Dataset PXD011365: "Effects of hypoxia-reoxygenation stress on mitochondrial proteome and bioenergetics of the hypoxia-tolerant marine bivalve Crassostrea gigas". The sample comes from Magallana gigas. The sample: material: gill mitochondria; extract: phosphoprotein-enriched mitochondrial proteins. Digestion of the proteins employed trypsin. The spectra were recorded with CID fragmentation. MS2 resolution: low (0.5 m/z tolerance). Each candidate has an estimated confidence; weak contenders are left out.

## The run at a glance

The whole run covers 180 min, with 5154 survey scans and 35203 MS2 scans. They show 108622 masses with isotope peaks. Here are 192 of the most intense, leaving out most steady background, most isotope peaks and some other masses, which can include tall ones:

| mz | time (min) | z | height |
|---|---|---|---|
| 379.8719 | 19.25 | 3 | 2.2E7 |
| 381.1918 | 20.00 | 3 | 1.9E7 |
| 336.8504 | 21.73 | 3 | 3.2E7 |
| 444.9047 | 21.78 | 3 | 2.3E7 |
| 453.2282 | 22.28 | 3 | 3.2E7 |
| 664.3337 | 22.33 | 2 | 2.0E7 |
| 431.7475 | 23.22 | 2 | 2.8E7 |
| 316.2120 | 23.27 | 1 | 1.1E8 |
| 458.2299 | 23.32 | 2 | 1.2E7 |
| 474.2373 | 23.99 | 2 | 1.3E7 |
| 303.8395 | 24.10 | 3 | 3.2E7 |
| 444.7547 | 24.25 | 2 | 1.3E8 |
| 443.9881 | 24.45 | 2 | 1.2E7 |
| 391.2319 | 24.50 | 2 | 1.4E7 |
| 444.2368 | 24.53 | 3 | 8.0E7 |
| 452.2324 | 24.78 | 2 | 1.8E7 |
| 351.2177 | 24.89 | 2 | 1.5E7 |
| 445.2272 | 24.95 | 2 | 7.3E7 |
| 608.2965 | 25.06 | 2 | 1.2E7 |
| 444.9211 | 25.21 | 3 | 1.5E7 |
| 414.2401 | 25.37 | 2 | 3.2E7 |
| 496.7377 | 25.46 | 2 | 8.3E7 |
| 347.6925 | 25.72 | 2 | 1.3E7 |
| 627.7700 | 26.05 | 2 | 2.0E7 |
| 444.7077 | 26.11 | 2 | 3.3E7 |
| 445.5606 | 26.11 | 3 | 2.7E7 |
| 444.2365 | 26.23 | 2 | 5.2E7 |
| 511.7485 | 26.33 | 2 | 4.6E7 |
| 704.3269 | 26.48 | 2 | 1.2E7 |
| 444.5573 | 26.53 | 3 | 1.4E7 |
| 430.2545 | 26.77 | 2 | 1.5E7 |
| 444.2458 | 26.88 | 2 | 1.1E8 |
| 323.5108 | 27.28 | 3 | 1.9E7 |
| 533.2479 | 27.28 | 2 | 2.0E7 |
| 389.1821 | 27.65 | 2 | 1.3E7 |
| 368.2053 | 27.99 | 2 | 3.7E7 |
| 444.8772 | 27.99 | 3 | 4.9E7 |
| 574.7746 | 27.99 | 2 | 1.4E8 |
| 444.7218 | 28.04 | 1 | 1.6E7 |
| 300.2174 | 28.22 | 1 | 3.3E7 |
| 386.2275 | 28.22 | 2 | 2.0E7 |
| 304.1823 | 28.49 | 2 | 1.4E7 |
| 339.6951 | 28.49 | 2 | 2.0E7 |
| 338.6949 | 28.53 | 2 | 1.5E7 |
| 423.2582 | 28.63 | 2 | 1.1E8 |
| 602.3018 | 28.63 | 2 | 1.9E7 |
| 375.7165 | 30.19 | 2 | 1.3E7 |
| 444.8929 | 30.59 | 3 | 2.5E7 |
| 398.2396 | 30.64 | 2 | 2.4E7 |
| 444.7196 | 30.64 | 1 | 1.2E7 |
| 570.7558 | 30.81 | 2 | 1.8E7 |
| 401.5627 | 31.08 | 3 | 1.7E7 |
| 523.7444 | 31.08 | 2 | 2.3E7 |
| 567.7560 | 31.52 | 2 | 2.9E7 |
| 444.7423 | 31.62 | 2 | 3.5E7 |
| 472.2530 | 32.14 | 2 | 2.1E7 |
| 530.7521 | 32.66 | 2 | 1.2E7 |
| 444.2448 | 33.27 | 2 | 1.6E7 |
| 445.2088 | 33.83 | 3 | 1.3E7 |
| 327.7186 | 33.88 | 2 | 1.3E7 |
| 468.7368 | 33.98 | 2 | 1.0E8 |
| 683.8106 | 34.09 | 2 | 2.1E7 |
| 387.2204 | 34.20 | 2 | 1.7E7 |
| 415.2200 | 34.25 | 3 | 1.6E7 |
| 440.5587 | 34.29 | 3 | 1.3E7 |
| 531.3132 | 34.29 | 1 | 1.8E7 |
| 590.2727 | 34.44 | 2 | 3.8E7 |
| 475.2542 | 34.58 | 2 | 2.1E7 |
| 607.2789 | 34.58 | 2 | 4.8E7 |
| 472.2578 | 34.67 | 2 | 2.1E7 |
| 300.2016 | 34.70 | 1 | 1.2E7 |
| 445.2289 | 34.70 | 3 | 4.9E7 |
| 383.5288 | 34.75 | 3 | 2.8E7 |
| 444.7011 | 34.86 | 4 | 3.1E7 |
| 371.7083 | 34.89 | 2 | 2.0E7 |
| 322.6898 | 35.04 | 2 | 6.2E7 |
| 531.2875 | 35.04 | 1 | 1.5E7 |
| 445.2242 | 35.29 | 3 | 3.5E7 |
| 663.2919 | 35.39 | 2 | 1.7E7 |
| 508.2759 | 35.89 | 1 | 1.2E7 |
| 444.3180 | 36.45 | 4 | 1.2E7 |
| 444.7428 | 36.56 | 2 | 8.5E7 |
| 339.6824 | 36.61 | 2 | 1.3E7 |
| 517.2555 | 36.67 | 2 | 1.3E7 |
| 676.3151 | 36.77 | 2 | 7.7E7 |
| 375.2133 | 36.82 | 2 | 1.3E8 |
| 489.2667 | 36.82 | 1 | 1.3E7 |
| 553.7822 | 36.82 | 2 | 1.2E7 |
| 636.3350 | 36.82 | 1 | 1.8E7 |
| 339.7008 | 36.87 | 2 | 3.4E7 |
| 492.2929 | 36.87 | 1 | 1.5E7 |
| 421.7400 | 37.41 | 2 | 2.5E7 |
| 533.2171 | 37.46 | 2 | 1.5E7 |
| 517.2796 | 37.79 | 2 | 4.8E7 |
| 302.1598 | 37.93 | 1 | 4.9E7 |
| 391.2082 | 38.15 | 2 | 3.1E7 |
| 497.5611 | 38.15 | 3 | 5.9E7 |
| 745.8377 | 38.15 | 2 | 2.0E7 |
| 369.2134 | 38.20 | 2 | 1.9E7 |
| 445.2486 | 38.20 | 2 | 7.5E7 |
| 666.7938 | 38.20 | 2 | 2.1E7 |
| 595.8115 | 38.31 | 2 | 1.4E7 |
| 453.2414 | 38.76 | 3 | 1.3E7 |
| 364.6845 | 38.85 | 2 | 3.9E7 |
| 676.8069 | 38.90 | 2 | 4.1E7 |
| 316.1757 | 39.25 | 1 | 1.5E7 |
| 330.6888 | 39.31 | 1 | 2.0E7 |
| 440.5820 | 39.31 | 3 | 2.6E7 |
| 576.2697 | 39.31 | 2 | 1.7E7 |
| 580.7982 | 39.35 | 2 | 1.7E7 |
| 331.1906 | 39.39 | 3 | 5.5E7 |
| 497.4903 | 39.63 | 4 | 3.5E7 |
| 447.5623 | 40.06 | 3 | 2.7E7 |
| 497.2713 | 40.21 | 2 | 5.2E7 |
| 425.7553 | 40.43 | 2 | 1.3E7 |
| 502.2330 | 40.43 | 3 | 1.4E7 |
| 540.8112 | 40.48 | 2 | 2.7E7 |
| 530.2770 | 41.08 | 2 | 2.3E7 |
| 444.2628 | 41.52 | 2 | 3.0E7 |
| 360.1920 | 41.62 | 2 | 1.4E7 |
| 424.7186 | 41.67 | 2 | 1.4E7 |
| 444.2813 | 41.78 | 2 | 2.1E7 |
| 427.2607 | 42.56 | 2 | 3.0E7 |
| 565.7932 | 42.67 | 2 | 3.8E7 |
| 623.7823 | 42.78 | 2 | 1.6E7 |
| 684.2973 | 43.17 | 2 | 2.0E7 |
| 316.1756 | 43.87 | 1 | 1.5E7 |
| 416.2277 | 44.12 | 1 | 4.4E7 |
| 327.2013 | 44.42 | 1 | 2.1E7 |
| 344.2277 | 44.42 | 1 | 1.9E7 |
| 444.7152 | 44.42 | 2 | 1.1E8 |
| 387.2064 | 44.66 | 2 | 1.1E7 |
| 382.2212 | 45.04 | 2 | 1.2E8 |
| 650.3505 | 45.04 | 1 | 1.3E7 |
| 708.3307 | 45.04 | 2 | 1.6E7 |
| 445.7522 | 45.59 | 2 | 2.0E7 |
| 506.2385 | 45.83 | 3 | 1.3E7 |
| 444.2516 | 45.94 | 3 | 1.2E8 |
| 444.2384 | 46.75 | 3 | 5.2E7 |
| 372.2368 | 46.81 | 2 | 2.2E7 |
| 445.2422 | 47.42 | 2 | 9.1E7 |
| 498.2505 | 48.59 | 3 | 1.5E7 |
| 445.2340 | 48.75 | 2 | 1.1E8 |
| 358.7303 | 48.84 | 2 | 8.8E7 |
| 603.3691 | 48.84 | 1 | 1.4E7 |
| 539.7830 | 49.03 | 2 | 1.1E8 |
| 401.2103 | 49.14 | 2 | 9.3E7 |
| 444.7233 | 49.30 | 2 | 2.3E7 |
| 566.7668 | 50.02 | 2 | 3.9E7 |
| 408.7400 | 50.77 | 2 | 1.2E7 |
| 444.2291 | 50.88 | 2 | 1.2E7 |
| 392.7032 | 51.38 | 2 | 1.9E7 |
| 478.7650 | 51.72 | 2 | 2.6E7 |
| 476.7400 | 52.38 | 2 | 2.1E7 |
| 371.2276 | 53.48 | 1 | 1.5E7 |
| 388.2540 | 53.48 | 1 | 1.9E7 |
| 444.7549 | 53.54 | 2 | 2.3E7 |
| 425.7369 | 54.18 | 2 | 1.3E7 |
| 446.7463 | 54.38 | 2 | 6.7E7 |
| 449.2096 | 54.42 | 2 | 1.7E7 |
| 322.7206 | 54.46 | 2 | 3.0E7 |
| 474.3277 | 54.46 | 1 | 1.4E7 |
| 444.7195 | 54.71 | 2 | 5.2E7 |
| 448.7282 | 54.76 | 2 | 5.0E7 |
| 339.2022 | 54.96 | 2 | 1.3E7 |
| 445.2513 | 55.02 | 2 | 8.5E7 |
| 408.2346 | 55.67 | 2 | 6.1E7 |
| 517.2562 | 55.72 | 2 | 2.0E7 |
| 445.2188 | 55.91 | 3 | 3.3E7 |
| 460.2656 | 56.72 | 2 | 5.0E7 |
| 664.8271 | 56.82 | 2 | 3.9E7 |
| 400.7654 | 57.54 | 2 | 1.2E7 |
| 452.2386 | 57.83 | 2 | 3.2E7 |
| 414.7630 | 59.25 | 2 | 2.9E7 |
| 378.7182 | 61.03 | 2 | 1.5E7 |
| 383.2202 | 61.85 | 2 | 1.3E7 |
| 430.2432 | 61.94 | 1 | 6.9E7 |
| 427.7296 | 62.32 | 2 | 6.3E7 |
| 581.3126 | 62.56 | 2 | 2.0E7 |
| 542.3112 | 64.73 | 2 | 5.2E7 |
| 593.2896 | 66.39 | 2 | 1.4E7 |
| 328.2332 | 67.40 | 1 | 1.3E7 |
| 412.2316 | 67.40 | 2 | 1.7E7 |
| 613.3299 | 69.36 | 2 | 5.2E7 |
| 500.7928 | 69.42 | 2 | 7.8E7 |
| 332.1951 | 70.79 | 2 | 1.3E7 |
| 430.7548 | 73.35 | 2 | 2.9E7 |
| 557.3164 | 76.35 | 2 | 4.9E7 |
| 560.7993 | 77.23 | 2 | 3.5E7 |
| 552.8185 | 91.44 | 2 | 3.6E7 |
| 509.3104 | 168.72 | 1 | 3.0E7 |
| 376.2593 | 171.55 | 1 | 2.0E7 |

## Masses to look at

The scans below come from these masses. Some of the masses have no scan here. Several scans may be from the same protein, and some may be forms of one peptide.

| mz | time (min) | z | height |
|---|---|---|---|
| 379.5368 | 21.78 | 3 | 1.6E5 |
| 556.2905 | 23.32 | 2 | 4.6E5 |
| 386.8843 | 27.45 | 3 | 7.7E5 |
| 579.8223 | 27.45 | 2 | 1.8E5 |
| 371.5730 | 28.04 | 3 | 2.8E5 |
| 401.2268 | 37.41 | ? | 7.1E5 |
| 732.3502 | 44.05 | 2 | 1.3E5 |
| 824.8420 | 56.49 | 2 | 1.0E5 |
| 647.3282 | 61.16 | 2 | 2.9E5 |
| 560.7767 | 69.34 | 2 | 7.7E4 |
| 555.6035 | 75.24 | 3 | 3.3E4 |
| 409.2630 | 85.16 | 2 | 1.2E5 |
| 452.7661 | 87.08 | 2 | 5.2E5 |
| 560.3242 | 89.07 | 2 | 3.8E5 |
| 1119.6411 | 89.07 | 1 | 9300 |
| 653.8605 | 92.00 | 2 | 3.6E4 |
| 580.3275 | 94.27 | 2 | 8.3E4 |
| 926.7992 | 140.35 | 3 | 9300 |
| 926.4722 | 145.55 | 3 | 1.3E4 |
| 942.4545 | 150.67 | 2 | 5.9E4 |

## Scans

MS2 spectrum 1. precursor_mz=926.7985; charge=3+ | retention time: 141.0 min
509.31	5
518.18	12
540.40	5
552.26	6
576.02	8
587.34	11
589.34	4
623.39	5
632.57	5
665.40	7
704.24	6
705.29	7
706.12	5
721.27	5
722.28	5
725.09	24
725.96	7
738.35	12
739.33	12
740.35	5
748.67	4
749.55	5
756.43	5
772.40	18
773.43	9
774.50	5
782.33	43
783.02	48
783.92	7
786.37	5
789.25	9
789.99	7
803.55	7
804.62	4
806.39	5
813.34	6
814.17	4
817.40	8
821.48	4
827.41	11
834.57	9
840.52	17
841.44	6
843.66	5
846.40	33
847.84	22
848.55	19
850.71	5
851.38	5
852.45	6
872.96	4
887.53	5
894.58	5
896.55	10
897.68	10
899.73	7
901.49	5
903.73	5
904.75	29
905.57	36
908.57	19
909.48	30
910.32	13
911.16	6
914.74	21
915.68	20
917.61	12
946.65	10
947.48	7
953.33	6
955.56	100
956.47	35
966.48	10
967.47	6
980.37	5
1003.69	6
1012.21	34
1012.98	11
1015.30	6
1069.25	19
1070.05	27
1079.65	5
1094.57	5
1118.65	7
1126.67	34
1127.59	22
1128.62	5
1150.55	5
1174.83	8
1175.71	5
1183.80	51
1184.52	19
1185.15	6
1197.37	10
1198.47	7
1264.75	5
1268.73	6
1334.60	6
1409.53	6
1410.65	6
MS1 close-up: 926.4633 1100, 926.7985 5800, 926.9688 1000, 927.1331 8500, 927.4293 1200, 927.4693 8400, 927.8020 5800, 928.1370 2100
Fragment ions: 772.40 (y8), 909.48 (y9), 966.48 (y10), 1079.65 (y11), 1150.55 (y12), 725.09 (y16++), 782.33 (y17++), 847.84 (y18++), 955.56 (y20++), 1012.21 (y21++), 1126.67 (y23++), 1183.80 (y24++), 827.41 (y25+++), 1268.73 (y26++), 846.40 (y26+++), 756.43 (b7), 946.65 (y20-H2O++), 509.31 (b5-H2O), 738.35 (b7-H2O), 851.38 (b8-H2O), 773.43 (y8 iso1), 910.32 (y9 iso1), 967.47 (y10 iso1)
Assignment: ELGLNNDITNMN[+0.9840]GGAIALGHPLAASGTR - strong

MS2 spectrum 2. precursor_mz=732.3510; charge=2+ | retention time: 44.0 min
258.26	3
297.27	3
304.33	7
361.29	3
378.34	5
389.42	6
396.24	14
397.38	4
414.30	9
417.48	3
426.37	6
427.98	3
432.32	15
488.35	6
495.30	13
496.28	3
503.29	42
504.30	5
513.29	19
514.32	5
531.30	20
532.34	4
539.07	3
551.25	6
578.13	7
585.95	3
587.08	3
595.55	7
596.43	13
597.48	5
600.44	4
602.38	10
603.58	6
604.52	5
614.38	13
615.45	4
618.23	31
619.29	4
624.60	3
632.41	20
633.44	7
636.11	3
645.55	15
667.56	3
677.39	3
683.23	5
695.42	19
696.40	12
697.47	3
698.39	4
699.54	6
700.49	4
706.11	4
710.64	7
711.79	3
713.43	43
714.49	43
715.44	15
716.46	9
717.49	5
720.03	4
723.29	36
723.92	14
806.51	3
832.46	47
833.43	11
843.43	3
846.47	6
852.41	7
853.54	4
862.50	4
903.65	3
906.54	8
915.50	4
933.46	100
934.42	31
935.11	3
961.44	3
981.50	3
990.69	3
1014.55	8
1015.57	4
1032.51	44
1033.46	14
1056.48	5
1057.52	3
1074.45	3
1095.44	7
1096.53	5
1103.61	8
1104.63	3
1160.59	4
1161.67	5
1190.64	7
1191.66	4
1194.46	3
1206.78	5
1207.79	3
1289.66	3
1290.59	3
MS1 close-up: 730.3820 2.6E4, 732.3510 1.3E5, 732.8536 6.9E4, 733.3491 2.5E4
Fragment ions: 304.33 (y2), 503.29 (y4), 618.23 (y5), 832.46 (y7), 933.46 (y8), 1032.51 (y9), 1103.61 (y10), 1190.64 (y11), 645.55 (y12++), 361.29 (b4), 531.30 (b6), 632.41 (b7), 846.47 (b9), 961.44 (b10), 1160.59 (b12), 915.50 (y8-H2O), 513.29 (b6-H2O), 614.38 (b7-H2O), 713.43 (b8-H2O), 414.30 (b5-H2O or y3-H2O), 432.32 (y3 or b5), 1014.55 (b11-H2O or y9-H2O), 723.29 (parent-H2O++), 504.30 (y4 iso1), 532.34 (b6 iso1), 615.45 (b7-H2O iso1), 619.29 (y5 iso1), 633.44 (b7 iso1), 833.43 (y7 iso1), 934.42 (y8 iso1), 1033.46 (y9 iso1), 1104.63 (y10 iso1), 1191.66 (y11 iso1)
Assignment: SSVSAVTVDDAQER - very strong

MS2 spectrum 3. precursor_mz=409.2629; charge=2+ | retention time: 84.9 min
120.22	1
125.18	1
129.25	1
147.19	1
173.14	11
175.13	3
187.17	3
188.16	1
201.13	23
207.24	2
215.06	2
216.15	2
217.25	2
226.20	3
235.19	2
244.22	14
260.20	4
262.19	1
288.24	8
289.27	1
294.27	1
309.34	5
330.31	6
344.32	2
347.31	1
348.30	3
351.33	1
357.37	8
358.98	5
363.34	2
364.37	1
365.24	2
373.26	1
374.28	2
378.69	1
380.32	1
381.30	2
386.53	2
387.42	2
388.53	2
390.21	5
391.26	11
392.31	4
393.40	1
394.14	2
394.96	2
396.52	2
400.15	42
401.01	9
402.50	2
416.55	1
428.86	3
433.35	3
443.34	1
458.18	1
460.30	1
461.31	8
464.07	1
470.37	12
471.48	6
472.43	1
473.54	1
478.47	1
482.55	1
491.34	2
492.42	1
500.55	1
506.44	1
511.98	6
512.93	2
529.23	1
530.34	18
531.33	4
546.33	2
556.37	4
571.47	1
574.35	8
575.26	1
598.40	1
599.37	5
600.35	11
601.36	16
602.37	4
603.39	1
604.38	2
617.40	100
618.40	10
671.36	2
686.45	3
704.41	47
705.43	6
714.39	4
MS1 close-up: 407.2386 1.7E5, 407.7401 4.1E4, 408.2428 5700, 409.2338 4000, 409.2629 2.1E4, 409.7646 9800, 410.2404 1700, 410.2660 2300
Fragment ions: 244.22 (y2), 357.37 (y3), 470.37 (y4), 617.40 (y5), 704.41 (y6), 201.13 (b2), 348.30 (b3), 461.31 (b4), 574.35 (b5), 226.20 (y2-H2O), 599.37 (y5-H2O), 600.35 (y5-NH3), 686.45 (y6-H2O), 330.31 (b3-H2O), 556.37 (b5-H2O), 173.14 (a2), 433.35 (a4), 400.15 (parent-H2O++), 575.26 (b5 iso1), 618.40 (y5 iso1), 705.43 (y6 iso1)
Assignment: ISFLIPK - weak or LSFLLPK - weak
These differ only by I and L, which have the same mass.

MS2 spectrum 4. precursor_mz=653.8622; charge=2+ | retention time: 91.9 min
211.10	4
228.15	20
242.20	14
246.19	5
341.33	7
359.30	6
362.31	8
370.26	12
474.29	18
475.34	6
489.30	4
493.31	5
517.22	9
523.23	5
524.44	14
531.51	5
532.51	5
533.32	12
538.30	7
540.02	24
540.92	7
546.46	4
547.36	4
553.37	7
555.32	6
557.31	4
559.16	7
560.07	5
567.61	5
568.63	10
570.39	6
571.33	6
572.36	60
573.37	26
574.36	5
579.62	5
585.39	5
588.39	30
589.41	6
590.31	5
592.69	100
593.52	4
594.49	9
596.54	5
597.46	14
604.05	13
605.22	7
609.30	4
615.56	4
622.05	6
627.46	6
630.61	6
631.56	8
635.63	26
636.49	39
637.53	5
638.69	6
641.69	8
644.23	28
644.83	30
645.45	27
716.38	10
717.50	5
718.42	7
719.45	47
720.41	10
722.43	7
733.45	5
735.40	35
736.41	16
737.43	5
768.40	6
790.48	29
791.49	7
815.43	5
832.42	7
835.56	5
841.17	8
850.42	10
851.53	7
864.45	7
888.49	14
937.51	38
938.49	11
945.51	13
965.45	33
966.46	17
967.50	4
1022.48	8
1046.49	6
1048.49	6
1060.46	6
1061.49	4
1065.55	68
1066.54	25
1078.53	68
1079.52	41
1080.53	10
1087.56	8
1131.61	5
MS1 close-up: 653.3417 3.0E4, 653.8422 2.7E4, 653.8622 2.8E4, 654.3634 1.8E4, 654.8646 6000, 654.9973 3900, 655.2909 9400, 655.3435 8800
Fragment ions: 362.31 (y3), 475.34 (y4), 572.36 (y5), 719.45 (y6), 790.48 (y7), 937.51 (y8), 1065.55 (y9), 533.32 (y9++), 597.46 (y10++), 242.20 (b2), 370.26 (b3), 517.22 (b4), 588.39 (b5), 735.40 (b6), 832.42 (b7), 945.51 (b8), 1046.49 (b9), 555.32 (y5-NH3), 524.44 (y9-H2O++), 570.39 (b5-H2O), 571.33 (b5-NH3), 718.42 (b6-NH3), 815.43 (b7-NH3), 489.30 (a4), 644.83 (parent-H2O++), 573.37 (y5 iso1), 589.41 (b5 iso1), 720.41 (y6 iso1), 736.41 (b6 iso1), 791.49 (y7 iso1), 938.49 (y8 iso1), 1066.54 (y9 iso1)
Assignment: IQQFAFPITNK - very strong

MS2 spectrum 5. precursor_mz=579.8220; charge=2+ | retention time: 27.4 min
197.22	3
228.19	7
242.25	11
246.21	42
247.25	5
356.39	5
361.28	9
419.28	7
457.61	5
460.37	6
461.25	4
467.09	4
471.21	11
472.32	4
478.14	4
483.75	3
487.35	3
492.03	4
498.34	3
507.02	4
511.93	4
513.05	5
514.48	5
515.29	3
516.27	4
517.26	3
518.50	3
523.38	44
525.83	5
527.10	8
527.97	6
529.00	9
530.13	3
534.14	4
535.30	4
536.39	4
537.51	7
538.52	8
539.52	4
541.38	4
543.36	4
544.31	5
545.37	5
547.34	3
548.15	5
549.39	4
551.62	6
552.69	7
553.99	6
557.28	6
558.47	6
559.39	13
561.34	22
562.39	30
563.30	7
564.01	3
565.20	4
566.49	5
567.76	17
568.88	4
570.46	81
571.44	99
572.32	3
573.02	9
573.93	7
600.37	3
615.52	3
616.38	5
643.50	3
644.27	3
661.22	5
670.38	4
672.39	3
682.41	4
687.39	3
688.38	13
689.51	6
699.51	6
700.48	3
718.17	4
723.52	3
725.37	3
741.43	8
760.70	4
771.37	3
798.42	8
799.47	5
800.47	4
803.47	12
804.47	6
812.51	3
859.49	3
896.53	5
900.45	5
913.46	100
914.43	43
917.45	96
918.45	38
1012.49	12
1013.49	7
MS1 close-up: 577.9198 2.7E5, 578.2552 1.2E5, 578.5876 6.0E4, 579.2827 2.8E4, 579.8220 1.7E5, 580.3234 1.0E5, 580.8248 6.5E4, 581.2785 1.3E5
Fragment ions: 246.21 (y2), 361.28 (y3), 460.37 (y4), 559.39 (y5), 688.38 (y6), 803.47 (y7), 917.45 (y8), 523.38 (y9++), 242.25 (b2), 471.21 (b4), 600.37 (b5), 798.42 (b7), 913.46 (b8), 1012.49 (b9), 228.19 (y2-H2O), 541.38 (y5-H2O), 670.38 (y6-H2O), 900.45 (y8-NH3), 682.41 (b6-NH3), 896.53 (b8-NH3), 570.46 (parent-H2O++), 472.32 (b4 iso1), 689.51 (y6 iso1), 799.47 (b7 iso1), 804.47 (y7 iso1), 914.43 (b8 iso1), 918.45 (y8 iso1), 1013.49 (b9 iso1)
Assignment: IKNDEVVDVK - very strong

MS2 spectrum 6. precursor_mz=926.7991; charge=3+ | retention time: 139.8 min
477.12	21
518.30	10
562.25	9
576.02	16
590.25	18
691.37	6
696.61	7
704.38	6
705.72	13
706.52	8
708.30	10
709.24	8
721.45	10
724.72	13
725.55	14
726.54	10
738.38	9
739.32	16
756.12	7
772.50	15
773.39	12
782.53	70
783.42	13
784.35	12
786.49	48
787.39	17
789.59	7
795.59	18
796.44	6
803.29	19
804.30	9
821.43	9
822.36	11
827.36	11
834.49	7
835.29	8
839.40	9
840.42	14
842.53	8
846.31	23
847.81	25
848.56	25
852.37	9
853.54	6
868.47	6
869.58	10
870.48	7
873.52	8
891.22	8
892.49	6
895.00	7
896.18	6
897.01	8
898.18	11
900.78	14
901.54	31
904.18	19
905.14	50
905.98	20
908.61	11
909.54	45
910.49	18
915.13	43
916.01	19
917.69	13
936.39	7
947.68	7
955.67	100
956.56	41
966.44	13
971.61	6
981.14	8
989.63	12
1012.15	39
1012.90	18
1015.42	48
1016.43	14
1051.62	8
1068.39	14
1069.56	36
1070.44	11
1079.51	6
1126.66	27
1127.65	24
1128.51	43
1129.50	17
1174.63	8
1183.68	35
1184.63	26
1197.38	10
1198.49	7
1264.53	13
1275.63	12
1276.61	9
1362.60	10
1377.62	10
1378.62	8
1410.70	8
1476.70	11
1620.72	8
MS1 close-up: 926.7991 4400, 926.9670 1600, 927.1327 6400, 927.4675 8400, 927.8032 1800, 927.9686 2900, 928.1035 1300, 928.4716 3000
The same precursor as scan 1. The peaks in common include that scan's y17++, y18++, y20++, y21++, y23++, y24++, y25+++ and y26+++.
Fragment ions: 562.25 (y6), 772.50 (y8), 909.54 (y9), 966.44 (y10), 1079.51 (y11), 576.02 (y12++), 696.61 (y15++), 782.53 (y17++), 847.81 (y18++), 905.14 (y19++), 955.67 (y20++), 1012.15 (y21++), 1069.56 (y22++), 1126.66 (y23++), 1183.68 (y24++), 789.59 (y24+++), 827.36 (y25+++), 846.31 (y26+++), 869.58 (b8), 892.49 (y9-NH3), 1174.63 (y24-H2O++), 738.38 (b7-H2O), 739.32 (b7-NH3), 852.37 (b8-NH3), 898.18 (b18-H2O++), 870.48 (b8 iso1), 910.49 (y9 iso1)
Assignment: ELGLNNDITNMN[+0.9840]GGAIALGHPLAASGTR - strong

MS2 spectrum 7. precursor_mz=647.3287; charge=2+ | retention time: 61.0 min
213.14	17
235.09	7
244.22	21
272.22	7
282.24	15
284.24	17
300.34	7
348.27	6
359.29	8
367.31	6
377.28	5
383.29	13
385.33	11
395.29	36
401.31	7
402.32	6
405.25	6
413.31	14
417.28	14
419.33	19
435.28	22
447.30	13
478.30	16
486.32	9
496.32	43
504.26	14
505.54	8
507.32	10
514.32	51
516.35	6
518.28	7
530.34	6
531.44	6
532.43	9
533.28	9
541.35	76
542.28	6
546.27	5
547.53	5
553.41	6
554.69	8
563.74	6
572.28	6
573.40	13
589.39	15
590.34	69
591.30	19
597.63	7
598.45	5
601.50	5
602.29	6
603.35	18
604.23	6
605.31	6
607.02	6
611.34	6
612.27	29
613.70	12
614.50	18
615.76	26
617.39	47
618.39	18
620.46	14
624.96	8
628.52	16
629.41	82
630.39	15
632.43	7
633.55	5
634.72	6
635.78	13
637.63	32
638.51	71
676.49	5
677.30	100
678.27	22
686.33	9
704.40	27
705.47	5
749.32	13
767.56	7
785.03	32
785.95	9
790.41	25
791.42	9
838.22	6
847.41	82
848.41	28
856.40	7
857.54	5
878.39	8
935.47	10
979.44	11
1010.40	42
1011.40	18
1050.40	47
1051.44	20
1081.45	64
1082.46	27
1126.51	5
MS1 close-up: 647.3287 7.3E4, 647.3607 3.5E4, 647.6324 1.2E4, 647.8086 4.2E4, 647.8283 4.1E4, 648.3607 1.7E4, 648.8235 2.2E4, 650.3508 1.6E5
Fragment ions: 244.22 (y2), 359.29 (y3), 533.28 (y4), 590.34 (y5), 677.30 (y6), 790.41 (y7), 847.41 (y8), 1010.40 (y9), 1081.45 (y10), 541.35 (y10++), 213.14 (b2), 284.24 (b3), 447.30 (b4), 504.26 (b5), 617.39 (b6), 704.40 (b7), 935.47 (b9), 1050.40 (b10), 572.28 (y5-H2O), 486.32 (b5-H2O), 686.33 (b7-H2O), 419.33 (a4), 589.39 (a6), 638.51 (parent-H2O++), 591.30 (y5 iso1), 618.39 (b6 iso1), 678.27 (y6 iso1), 705.47 (b7 iso1), 791.42 (y7 iso1), 848.41 (y8 iso1), 1011.40 (y9 iso1), 1051.44 (b10 iso1), 1082.46 (y10 iso1)
Assignment: LVAYGISGC[+71.0371]DPK - strong

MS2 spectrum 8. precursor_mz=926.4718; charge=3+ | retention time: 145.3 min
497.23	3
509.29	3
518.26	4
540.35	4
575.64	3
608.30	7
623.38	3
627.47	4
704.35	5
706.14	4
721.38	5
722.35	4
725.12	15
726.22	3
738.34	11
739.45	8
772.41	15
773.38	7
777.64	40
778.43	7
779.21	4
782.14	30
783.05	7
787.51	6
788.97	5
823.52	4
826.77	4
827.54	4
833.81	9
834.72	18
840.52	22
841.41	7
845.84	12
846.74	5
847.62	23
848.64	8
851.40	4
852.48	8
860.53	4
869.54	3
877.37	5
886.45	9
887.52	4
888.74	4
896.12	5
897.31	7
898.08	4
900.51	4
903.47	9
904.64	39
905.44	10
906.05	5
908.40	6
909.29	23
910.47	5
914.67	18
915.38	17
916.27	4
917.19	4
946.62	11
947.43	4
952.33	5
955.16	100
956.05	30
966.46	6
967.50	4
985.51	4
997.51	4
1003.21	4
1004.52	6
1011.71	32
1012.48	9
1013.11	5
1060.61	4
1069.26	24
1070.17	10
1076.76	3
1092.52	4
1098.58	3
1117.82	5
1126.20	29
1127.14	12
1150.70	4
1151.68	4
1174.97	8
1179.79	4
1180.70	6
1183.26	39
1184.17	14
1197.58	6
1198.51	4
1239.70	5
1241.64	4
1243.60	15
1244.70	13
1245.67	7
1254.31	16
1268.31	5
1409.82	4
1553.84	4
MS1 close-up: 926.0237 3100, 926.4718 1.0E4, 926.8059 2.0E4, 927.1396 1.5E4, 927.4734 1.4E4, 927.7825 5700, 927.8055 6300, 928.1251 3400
Relative to scan 1, this peptide measures about 0.98 Da lighter. The peaks in common include that scan's y12, y16++, y17++, y18++, y20++, y21++, y23++ and y26++.
Fragment ions: 772.41 (y8), 909.29 (y9), 966.46 (y10), 1150.70 (y12), 725.12 (y16++), 782.14 (y17++), 847.62 (y18++), 904.64 (y19++), 955.16 (y20++), 1011.71 (y21++), 1069.26 (y22++), 1126.20 (y23++), 1183.26 (y24++), 1239.70 (y25++), 1268.31 (y26++), 845.84 (y26+++), 869.54 (b8), 1179.79 (b24++), 509.29 (b5-H2O), 738.34 (b7-H2O), 851.40 (b8-H2O), 1197.58 (b11-H2O), 773.38 (y8 iso1), 910.47 (y9 iso1), 967.50 (y10 iso1), 1151.68 (y12 iso1)
Assignment: ELGLNNDITNMNGGAIALGHPLAASGTR - very strong

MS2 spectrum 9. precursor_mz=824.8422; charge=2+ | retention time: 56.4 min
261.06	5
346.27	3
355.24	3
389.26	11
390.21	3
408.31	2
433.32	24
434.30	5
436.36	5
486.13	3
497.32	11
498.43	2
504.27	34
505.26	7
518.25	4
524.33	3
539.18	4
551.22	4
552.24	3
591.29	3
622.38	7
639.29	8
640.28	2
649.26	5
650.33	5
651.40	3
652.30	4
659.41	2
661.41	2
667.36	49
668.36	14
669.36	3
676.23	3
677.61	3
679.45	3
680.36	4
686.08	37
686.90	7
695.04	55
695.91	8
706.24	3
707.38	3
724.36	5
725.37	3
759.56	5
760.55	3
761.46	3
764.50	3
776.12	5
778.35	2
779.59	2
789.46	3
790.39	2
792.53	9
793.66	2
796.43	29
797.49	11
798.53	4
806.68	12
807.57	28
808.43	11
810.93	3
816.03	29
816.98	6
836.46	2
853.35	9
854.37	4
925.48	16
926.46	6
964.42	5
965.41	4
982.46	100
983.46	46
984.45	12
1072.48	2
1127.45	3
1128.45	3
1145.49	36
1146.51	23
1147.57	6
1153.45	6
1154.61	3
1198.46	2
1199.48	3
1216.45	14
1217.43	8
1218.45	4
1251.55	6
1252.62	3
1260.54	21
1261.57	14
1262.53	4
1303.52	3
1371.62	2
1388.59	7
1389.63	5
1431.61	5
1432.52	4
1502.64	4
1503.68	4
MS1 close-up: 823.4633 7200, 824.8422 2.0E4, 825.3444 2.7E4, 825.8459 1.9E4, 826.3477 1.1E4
Fragment ions: 346.27 (y3), 433.32 (y4), 504.27 (y5), 667.36 (y6), 796.43 (y7), 925.48 (y8), 982.46 (y9), 1260.54 (y11), 1388.59 (y12), 695.04 (y12++), 261.06 (b2), 389.26 (b3), 724.36 (b6), 853.35 (b7), 1216.45 (b10), 1303.52 (b11), 1431.61 (b12), 1502.64 (b13), 778.35 (y7-H2O), 1371.62 (y12-NH3), 686.08 (y12-H2O++), 486.13 (b4-H2O), 649.26 (b5-H2O), 706.24 (b6-H2O), 1198.46 (b10-H2O), 1199.48 (b10-NH3), 639.29 (a5), 1145.49 (y10 or b9), 816.03 (parent-H2O++), 390.21 (b3 iso1), 434.30 (y4 iso1), 505.26 (y5 iso1), 668.36 (y6 iso1), 725.37 (b6 iso1), 797.49 (y7 iso1), 854.37 (b7 iso1), 926.46 (y8 iso1), 983.46 (y9 iso1), 1217.43 (b10 iso1), 1261.57 (y11 iso1), 1389.63 (y12 iso1), 1432.52 (b12 iso1), 1503.68 (b13 iso1)
Assignment: MEQDYGEEYASQAK - very strong

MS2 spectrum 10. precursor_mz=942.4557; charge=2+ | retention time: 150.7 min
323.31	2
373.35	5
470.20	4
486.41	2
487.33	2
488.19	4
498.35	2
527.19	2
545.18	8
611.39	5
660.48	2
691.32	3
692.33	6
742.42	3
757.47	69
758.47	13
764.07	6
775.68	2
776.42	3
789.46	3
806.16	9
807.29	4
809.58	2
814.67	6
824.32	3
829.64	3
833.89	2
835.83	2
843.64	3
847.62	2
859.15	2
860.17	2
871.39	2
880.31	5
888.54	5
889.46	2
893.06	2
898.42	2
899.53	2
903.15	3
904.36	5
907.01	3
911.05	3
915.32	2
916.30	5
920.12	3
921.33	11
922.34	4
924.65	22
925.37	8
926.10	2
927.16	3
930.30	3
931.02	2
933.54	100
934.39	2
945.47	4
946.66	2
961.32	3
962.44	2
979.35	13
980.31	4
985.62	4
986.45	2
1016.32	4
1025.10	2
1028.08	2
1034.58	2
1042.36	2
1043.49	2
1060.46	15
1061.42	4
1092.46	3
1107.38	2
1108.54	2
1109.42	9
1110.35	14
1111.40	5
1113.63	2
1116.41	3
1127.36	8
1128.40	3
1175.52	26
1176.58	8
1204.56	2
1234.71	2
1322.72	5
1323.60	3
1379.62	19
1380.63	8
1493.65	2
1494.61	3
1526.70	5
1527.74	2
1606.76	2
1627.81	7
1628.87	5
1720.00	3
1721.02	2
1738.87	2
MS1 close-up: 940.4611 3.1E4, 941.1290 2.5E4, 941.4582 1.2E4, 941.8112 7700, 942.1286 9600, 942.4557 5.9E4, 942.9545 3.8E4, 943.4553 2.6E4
Fragment ions: -
Assignment: none found

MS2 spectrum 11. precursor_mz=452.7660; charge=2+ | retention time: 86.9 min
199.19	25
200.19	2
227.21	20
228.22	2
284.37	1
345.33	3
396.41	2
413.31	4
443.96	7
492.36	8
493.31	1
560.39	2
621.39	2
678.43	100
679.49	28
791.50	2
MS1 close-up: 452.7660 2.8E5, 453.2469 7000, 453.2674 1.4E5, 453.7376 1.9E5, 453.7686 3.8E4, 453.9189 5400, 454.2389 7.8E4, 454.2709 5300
Fragment ions: 345.33 (y3), 492.36 (y4), 621.39 (y5), 678.43 (y6), 791.50 (y7), 396.41 (y7++), 227.21 (b2), 413.31 (b4), 560.39 (b5), 199.19 (a2), 443.96 (parent-H2O++), 493.31 (y4 iso1), 679.49 (y6 iso1)
Assignment: LIGEFGLR - very strong

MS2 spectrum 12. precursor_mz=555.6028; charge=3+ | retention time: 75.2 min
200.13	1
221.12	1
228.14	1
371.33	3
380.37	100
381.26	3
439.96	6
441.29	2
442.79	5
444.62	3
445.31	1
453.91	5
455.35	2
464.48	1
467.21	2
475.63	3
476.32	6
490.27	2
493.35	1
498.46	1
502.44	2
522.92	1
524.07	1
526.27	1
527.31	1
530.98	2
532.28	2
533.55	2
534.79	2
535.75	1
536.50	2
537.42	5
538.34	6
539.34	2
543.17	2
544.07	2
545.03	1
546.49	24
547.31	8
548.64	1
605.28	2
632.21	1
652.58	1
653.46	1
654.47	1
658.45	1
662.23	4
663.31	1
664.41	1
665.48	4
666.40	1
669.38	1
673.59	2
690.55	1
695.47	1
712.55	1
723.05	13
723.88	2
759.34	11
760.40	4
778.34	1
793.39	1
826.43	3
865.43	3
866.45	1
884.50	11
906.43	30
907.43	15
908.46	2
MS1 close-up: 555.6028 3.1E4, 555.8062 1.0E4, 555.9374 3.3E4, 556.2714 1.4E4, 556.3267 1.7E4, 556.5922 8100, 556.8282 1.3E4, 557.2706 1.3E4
Fragment ions: 662.23 (y6), 759.34 (y7), 380.37 (y7++), 665.48 (y12++), 723.05 (y13++), 906.43 (b8), 453.91 (b8++), 502.44 (b9++), 371.33 (y7-H2O++), 663.31 (y6 iso1), 760.40 (y7 iso1), 907.43 (b8 iso1)
Assignment: GYDMKPTIPGDSLDR - very strong

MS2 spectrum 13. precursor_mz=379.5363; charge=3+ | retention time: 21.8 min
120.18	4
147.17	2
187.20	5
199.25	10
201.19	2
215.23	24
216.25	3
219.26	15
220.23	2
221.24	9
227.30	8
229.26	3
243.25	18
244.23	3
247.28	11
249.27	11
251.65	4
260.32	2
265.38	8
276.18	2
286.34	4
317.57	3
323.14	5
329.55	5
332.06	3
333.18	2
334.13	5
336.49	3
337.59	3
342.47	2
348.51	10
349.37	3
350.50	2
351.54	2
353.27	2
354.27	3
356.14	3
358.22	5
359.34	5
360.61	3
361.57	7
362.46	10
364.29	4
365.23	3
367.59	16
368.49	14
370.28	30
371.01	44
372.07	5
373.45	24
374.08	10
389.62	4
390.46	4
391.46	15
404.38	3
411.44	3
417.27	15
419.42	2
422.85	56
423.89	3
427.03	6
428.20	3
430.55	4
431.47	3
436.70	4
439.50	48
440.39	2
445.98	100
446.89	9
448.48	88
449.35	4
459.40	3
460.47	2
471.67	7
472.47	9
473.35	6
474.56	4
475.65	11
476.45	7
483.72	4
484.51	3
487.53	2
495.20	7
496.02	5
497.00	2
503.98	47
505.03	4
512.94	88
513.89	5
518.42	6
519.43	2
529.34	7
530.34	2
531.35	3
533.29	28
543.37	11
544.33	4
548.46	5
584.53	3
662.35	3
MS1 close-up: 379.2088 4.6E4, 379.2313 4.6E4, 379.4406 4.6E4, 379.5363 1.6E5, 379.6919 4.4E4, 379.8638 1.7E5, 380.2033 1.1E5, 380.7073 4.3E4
Fragment ions: -
Assignment: no peptide assigned

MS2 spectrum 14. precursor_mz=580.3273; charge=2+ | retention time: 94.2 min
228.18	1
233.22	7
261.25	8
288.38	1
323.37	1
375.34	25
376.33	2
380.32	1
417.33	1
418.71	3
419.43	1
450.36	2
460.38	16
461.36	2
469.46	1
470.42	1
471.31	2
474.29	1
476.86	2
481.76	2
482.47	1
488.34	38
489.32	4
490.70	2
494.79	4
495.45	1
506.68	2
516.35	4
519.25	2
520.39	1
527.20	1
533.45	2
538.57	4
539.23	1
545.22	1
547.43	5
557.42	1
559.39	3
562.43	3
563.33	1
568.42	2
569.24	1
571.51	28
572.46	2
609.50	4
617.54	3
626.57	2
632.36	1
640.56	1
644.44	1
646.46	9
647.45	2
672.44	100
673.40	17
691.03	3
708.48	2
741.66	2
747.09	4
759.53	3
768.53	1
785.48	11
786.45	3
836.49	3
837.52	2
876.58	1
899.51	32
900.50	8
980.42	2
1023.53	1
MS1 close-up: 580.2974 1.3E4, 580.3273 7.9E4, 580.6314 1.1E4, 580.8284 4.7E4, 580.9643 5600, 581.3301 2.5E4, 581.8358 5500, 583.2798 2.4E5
Fragment ions: 672.44 (y6), 899.51 (y8), 261.25 (b2), 488.34 (b4), 471.31 (b4-NH3), 568.42 (b5-NH3), 233.22 (a2), 460.38 (a4), 375.34 (y3 or b3), 785.48 (y7 or b7), 571.51 (parent-H2O++), 489.32 (b4 iso1), 673.40 (y6 iso1), 900.50 (y8 iso1)
Assignment: FLNLPTVAER - very strong

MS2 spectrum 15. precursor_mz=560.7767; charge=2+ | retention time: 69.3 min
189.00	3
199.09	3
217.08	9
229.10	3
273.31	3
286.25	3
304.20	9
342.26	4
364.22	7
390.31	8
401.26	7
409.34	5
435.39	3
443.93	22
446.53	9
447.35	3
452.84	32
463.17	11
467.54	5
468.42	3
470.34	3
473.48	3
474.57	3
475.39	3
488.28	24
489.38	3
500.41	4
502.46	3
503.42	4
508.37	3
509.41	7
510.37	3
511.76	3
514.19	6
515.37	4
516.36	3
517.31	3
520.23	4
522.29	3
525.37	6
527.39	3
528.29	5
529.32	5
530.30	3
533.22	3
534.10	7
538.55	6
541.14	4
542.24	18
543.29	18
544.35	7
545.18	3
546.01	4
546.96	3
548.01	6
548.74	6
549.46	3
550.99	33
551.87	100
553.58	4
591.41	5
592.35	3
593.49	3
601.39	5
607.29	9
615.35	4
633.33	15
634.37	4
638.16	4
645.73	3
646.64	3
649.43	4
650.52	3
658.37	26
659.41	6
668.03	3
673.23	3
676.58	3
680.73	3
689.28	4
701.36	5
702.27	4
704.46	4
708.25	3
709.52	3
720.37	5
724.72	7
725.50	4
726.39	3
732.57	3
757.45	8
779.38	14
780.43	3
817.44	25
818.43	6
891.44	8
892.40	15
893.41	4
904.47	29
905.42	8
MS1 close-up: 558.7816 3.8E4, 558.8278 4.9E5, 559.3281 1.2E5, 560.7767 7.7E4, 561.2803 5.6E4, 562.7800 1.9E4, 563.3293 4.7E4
Fragment ions: 607.29 (y5), 720.37 (y6), 817.44 (y7), 904.47 (y8), 452.84 (y8++), 217.08 (b2), 401.26 (b4), 514.19 (b5), 364.22 (y3-NH3), 443.93 (y8-H2O++), 199.09 (b2-H2O), 304.20 (b3 or y5++), 551.87 (parent-H2O++), 818.43 (y7 iso1), 905.42 (y8 iso1)
Assignment: SESPLPEFSK - strong

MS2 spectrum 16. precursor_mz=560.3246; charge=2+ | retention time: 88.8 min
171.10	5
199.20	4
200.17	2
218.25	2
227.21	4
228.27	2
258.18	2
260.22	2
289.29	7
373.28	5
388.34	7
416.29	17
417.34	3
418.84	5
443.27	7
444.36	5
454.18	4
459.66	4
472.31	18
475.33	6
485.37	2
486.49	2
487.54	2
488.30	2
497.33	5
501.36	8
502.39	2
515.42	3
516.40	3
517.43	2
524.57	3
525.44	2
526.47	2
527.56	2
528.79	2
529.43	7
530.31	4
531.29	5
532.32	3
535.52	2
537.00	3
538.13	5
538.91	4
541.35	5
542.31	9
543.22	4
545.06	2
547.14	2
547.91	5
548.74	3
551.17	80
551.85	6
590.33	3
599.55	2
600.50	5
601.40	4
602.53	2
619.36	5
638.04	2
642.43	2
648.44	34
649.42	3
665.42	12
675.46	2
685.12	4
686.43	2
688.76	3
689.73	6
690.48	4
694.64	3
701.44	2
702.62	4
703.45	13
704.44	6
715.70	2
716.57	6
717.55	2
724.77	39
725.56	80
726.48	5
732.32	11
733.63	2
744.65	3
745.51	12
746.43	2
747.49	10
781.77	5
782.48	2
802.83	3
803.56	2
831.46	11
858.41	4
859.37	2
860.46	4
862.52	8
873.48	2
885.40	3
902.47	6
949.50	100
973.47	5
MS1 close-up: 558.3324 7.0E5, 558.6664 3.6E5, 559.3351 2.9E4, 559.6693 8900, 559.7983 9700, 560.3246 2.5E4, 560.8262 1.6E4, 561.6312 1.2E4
Fragment ions: 218.25 (y2), 289.29 (y3), 388.34 (y4), 501.36 (y5), 648.44 (y6), 747.49 (y7), 862.52 (y8), 949.50 (y9), 171.10 (b2), 258.18 (b3), 373.28 (b4), 472.31 (b5), 619.36 (b6), 732.32 (b7), 831.46 (b8), 902.47 (b9), 973.47 (b10), 551.17 (parent-H2O++), 502.39 (y5 iso1), 649.42 (y6 iso1)
Assignment: AVSDVFIVAAK - very strong

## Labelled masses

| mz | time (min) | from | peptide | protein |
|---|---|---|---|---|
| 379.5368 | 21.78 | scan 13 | unknown | - |
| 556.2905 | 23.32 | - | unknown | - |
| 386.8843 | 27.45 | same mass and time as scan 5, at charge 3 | IKNDEVVDVK | 28S ribosomal protein S30, mitochondrial (K1QT41) |
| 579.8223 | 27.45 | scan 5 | IKNDEVVDVK | 28S ribosomal protein S30, mitochondrial (K1QT41) |
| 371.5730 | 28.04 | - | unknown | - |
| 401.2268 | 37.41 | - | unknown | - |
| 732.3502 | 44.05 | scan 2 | SSVSAVTVDDAQER | 28S ribosomal protein S30, mitochondrial (K1QT41) |
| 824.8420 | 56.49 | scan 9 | MEQDYGEEYASQAK | a variant or close relative of 28S ribosomal protein S30, mitochondrial (K1QT41) |
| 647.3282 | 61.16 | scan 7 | LVAYGISGC[+71.0371]DPK | 3-ketoacyl-CoA thiolase, mitochondrial (A0A8W8N8B2) |
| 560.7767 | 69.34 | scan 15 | SESPLPEFSK | 28S ribosomal protein S30, mitochondrial (K1QT41) |
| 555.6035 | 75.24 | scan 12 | GYDMKPTIPGDSLDR | 28S ribosomal protein S30, mitochondrial (K1QT41) |
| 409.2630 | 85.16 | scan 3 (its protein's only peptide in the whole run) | ISFLIPK (I or L uncertain) | B box-type domain-containing protein (A0A8W8JFC2) (rests on one peptide) |
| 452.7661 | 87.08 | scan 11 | LIGEFGLR | Small ribosomal subunit protein uS4 (K1R6S5) |
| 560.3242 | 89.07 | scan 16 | AVSDVFIVAAK | 3-ketoacyl-CoA thiolase, mitochondrial (A0A8W8N8B2) |
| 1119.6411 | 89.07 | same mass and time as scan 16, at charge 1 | AVSDVFIVAAK | 3-ketoacyl-CoA thiolase, mitochondrial (A0A8W8N8B2) |
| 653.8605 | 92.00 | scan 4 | IQQFAFPITNK | phosphatidylinositol-3,5-bisphosphate 3-phosphatase (A0A8W8LHR9) |
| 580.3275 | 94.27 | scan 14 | FLNLPTVAER | 28S ribosomal protein S30, mitochondrial (K1QT41) |
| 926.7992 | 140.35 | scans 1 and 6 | ELGLNNDITNMN[+0.9840]GGAIALGHPLAASGTR | 3-ketoacyl-CoA thiolase, mitochondrial (A0A8W8N8B2) |
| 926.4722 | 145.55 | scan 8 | ELGLNNDITNMNGGAIALGHPLAASGTR | 3-ketoacyl-CoA thiolase, mitochondrial (A0A8W8N8B2) |
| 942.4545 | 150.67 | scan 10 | unknown | - |

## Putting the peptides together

- Scans 1, 6, 7, 8 and 16: 3 peptides of 3-ketoacyl-CoA thiolase, mitochondrial (A0A8W8N8B2, Magallana gigas). These scans cover residues 6-16, 283-294 and 337-364 of its 400 residues.
- Scans 2, 5, 9, 12, 14 and 15: 6 peptides of 28S ribosomal protein S30, mitochondrial (CGI_10026988, K1QT41, Magallana gigas) or of its close relatives.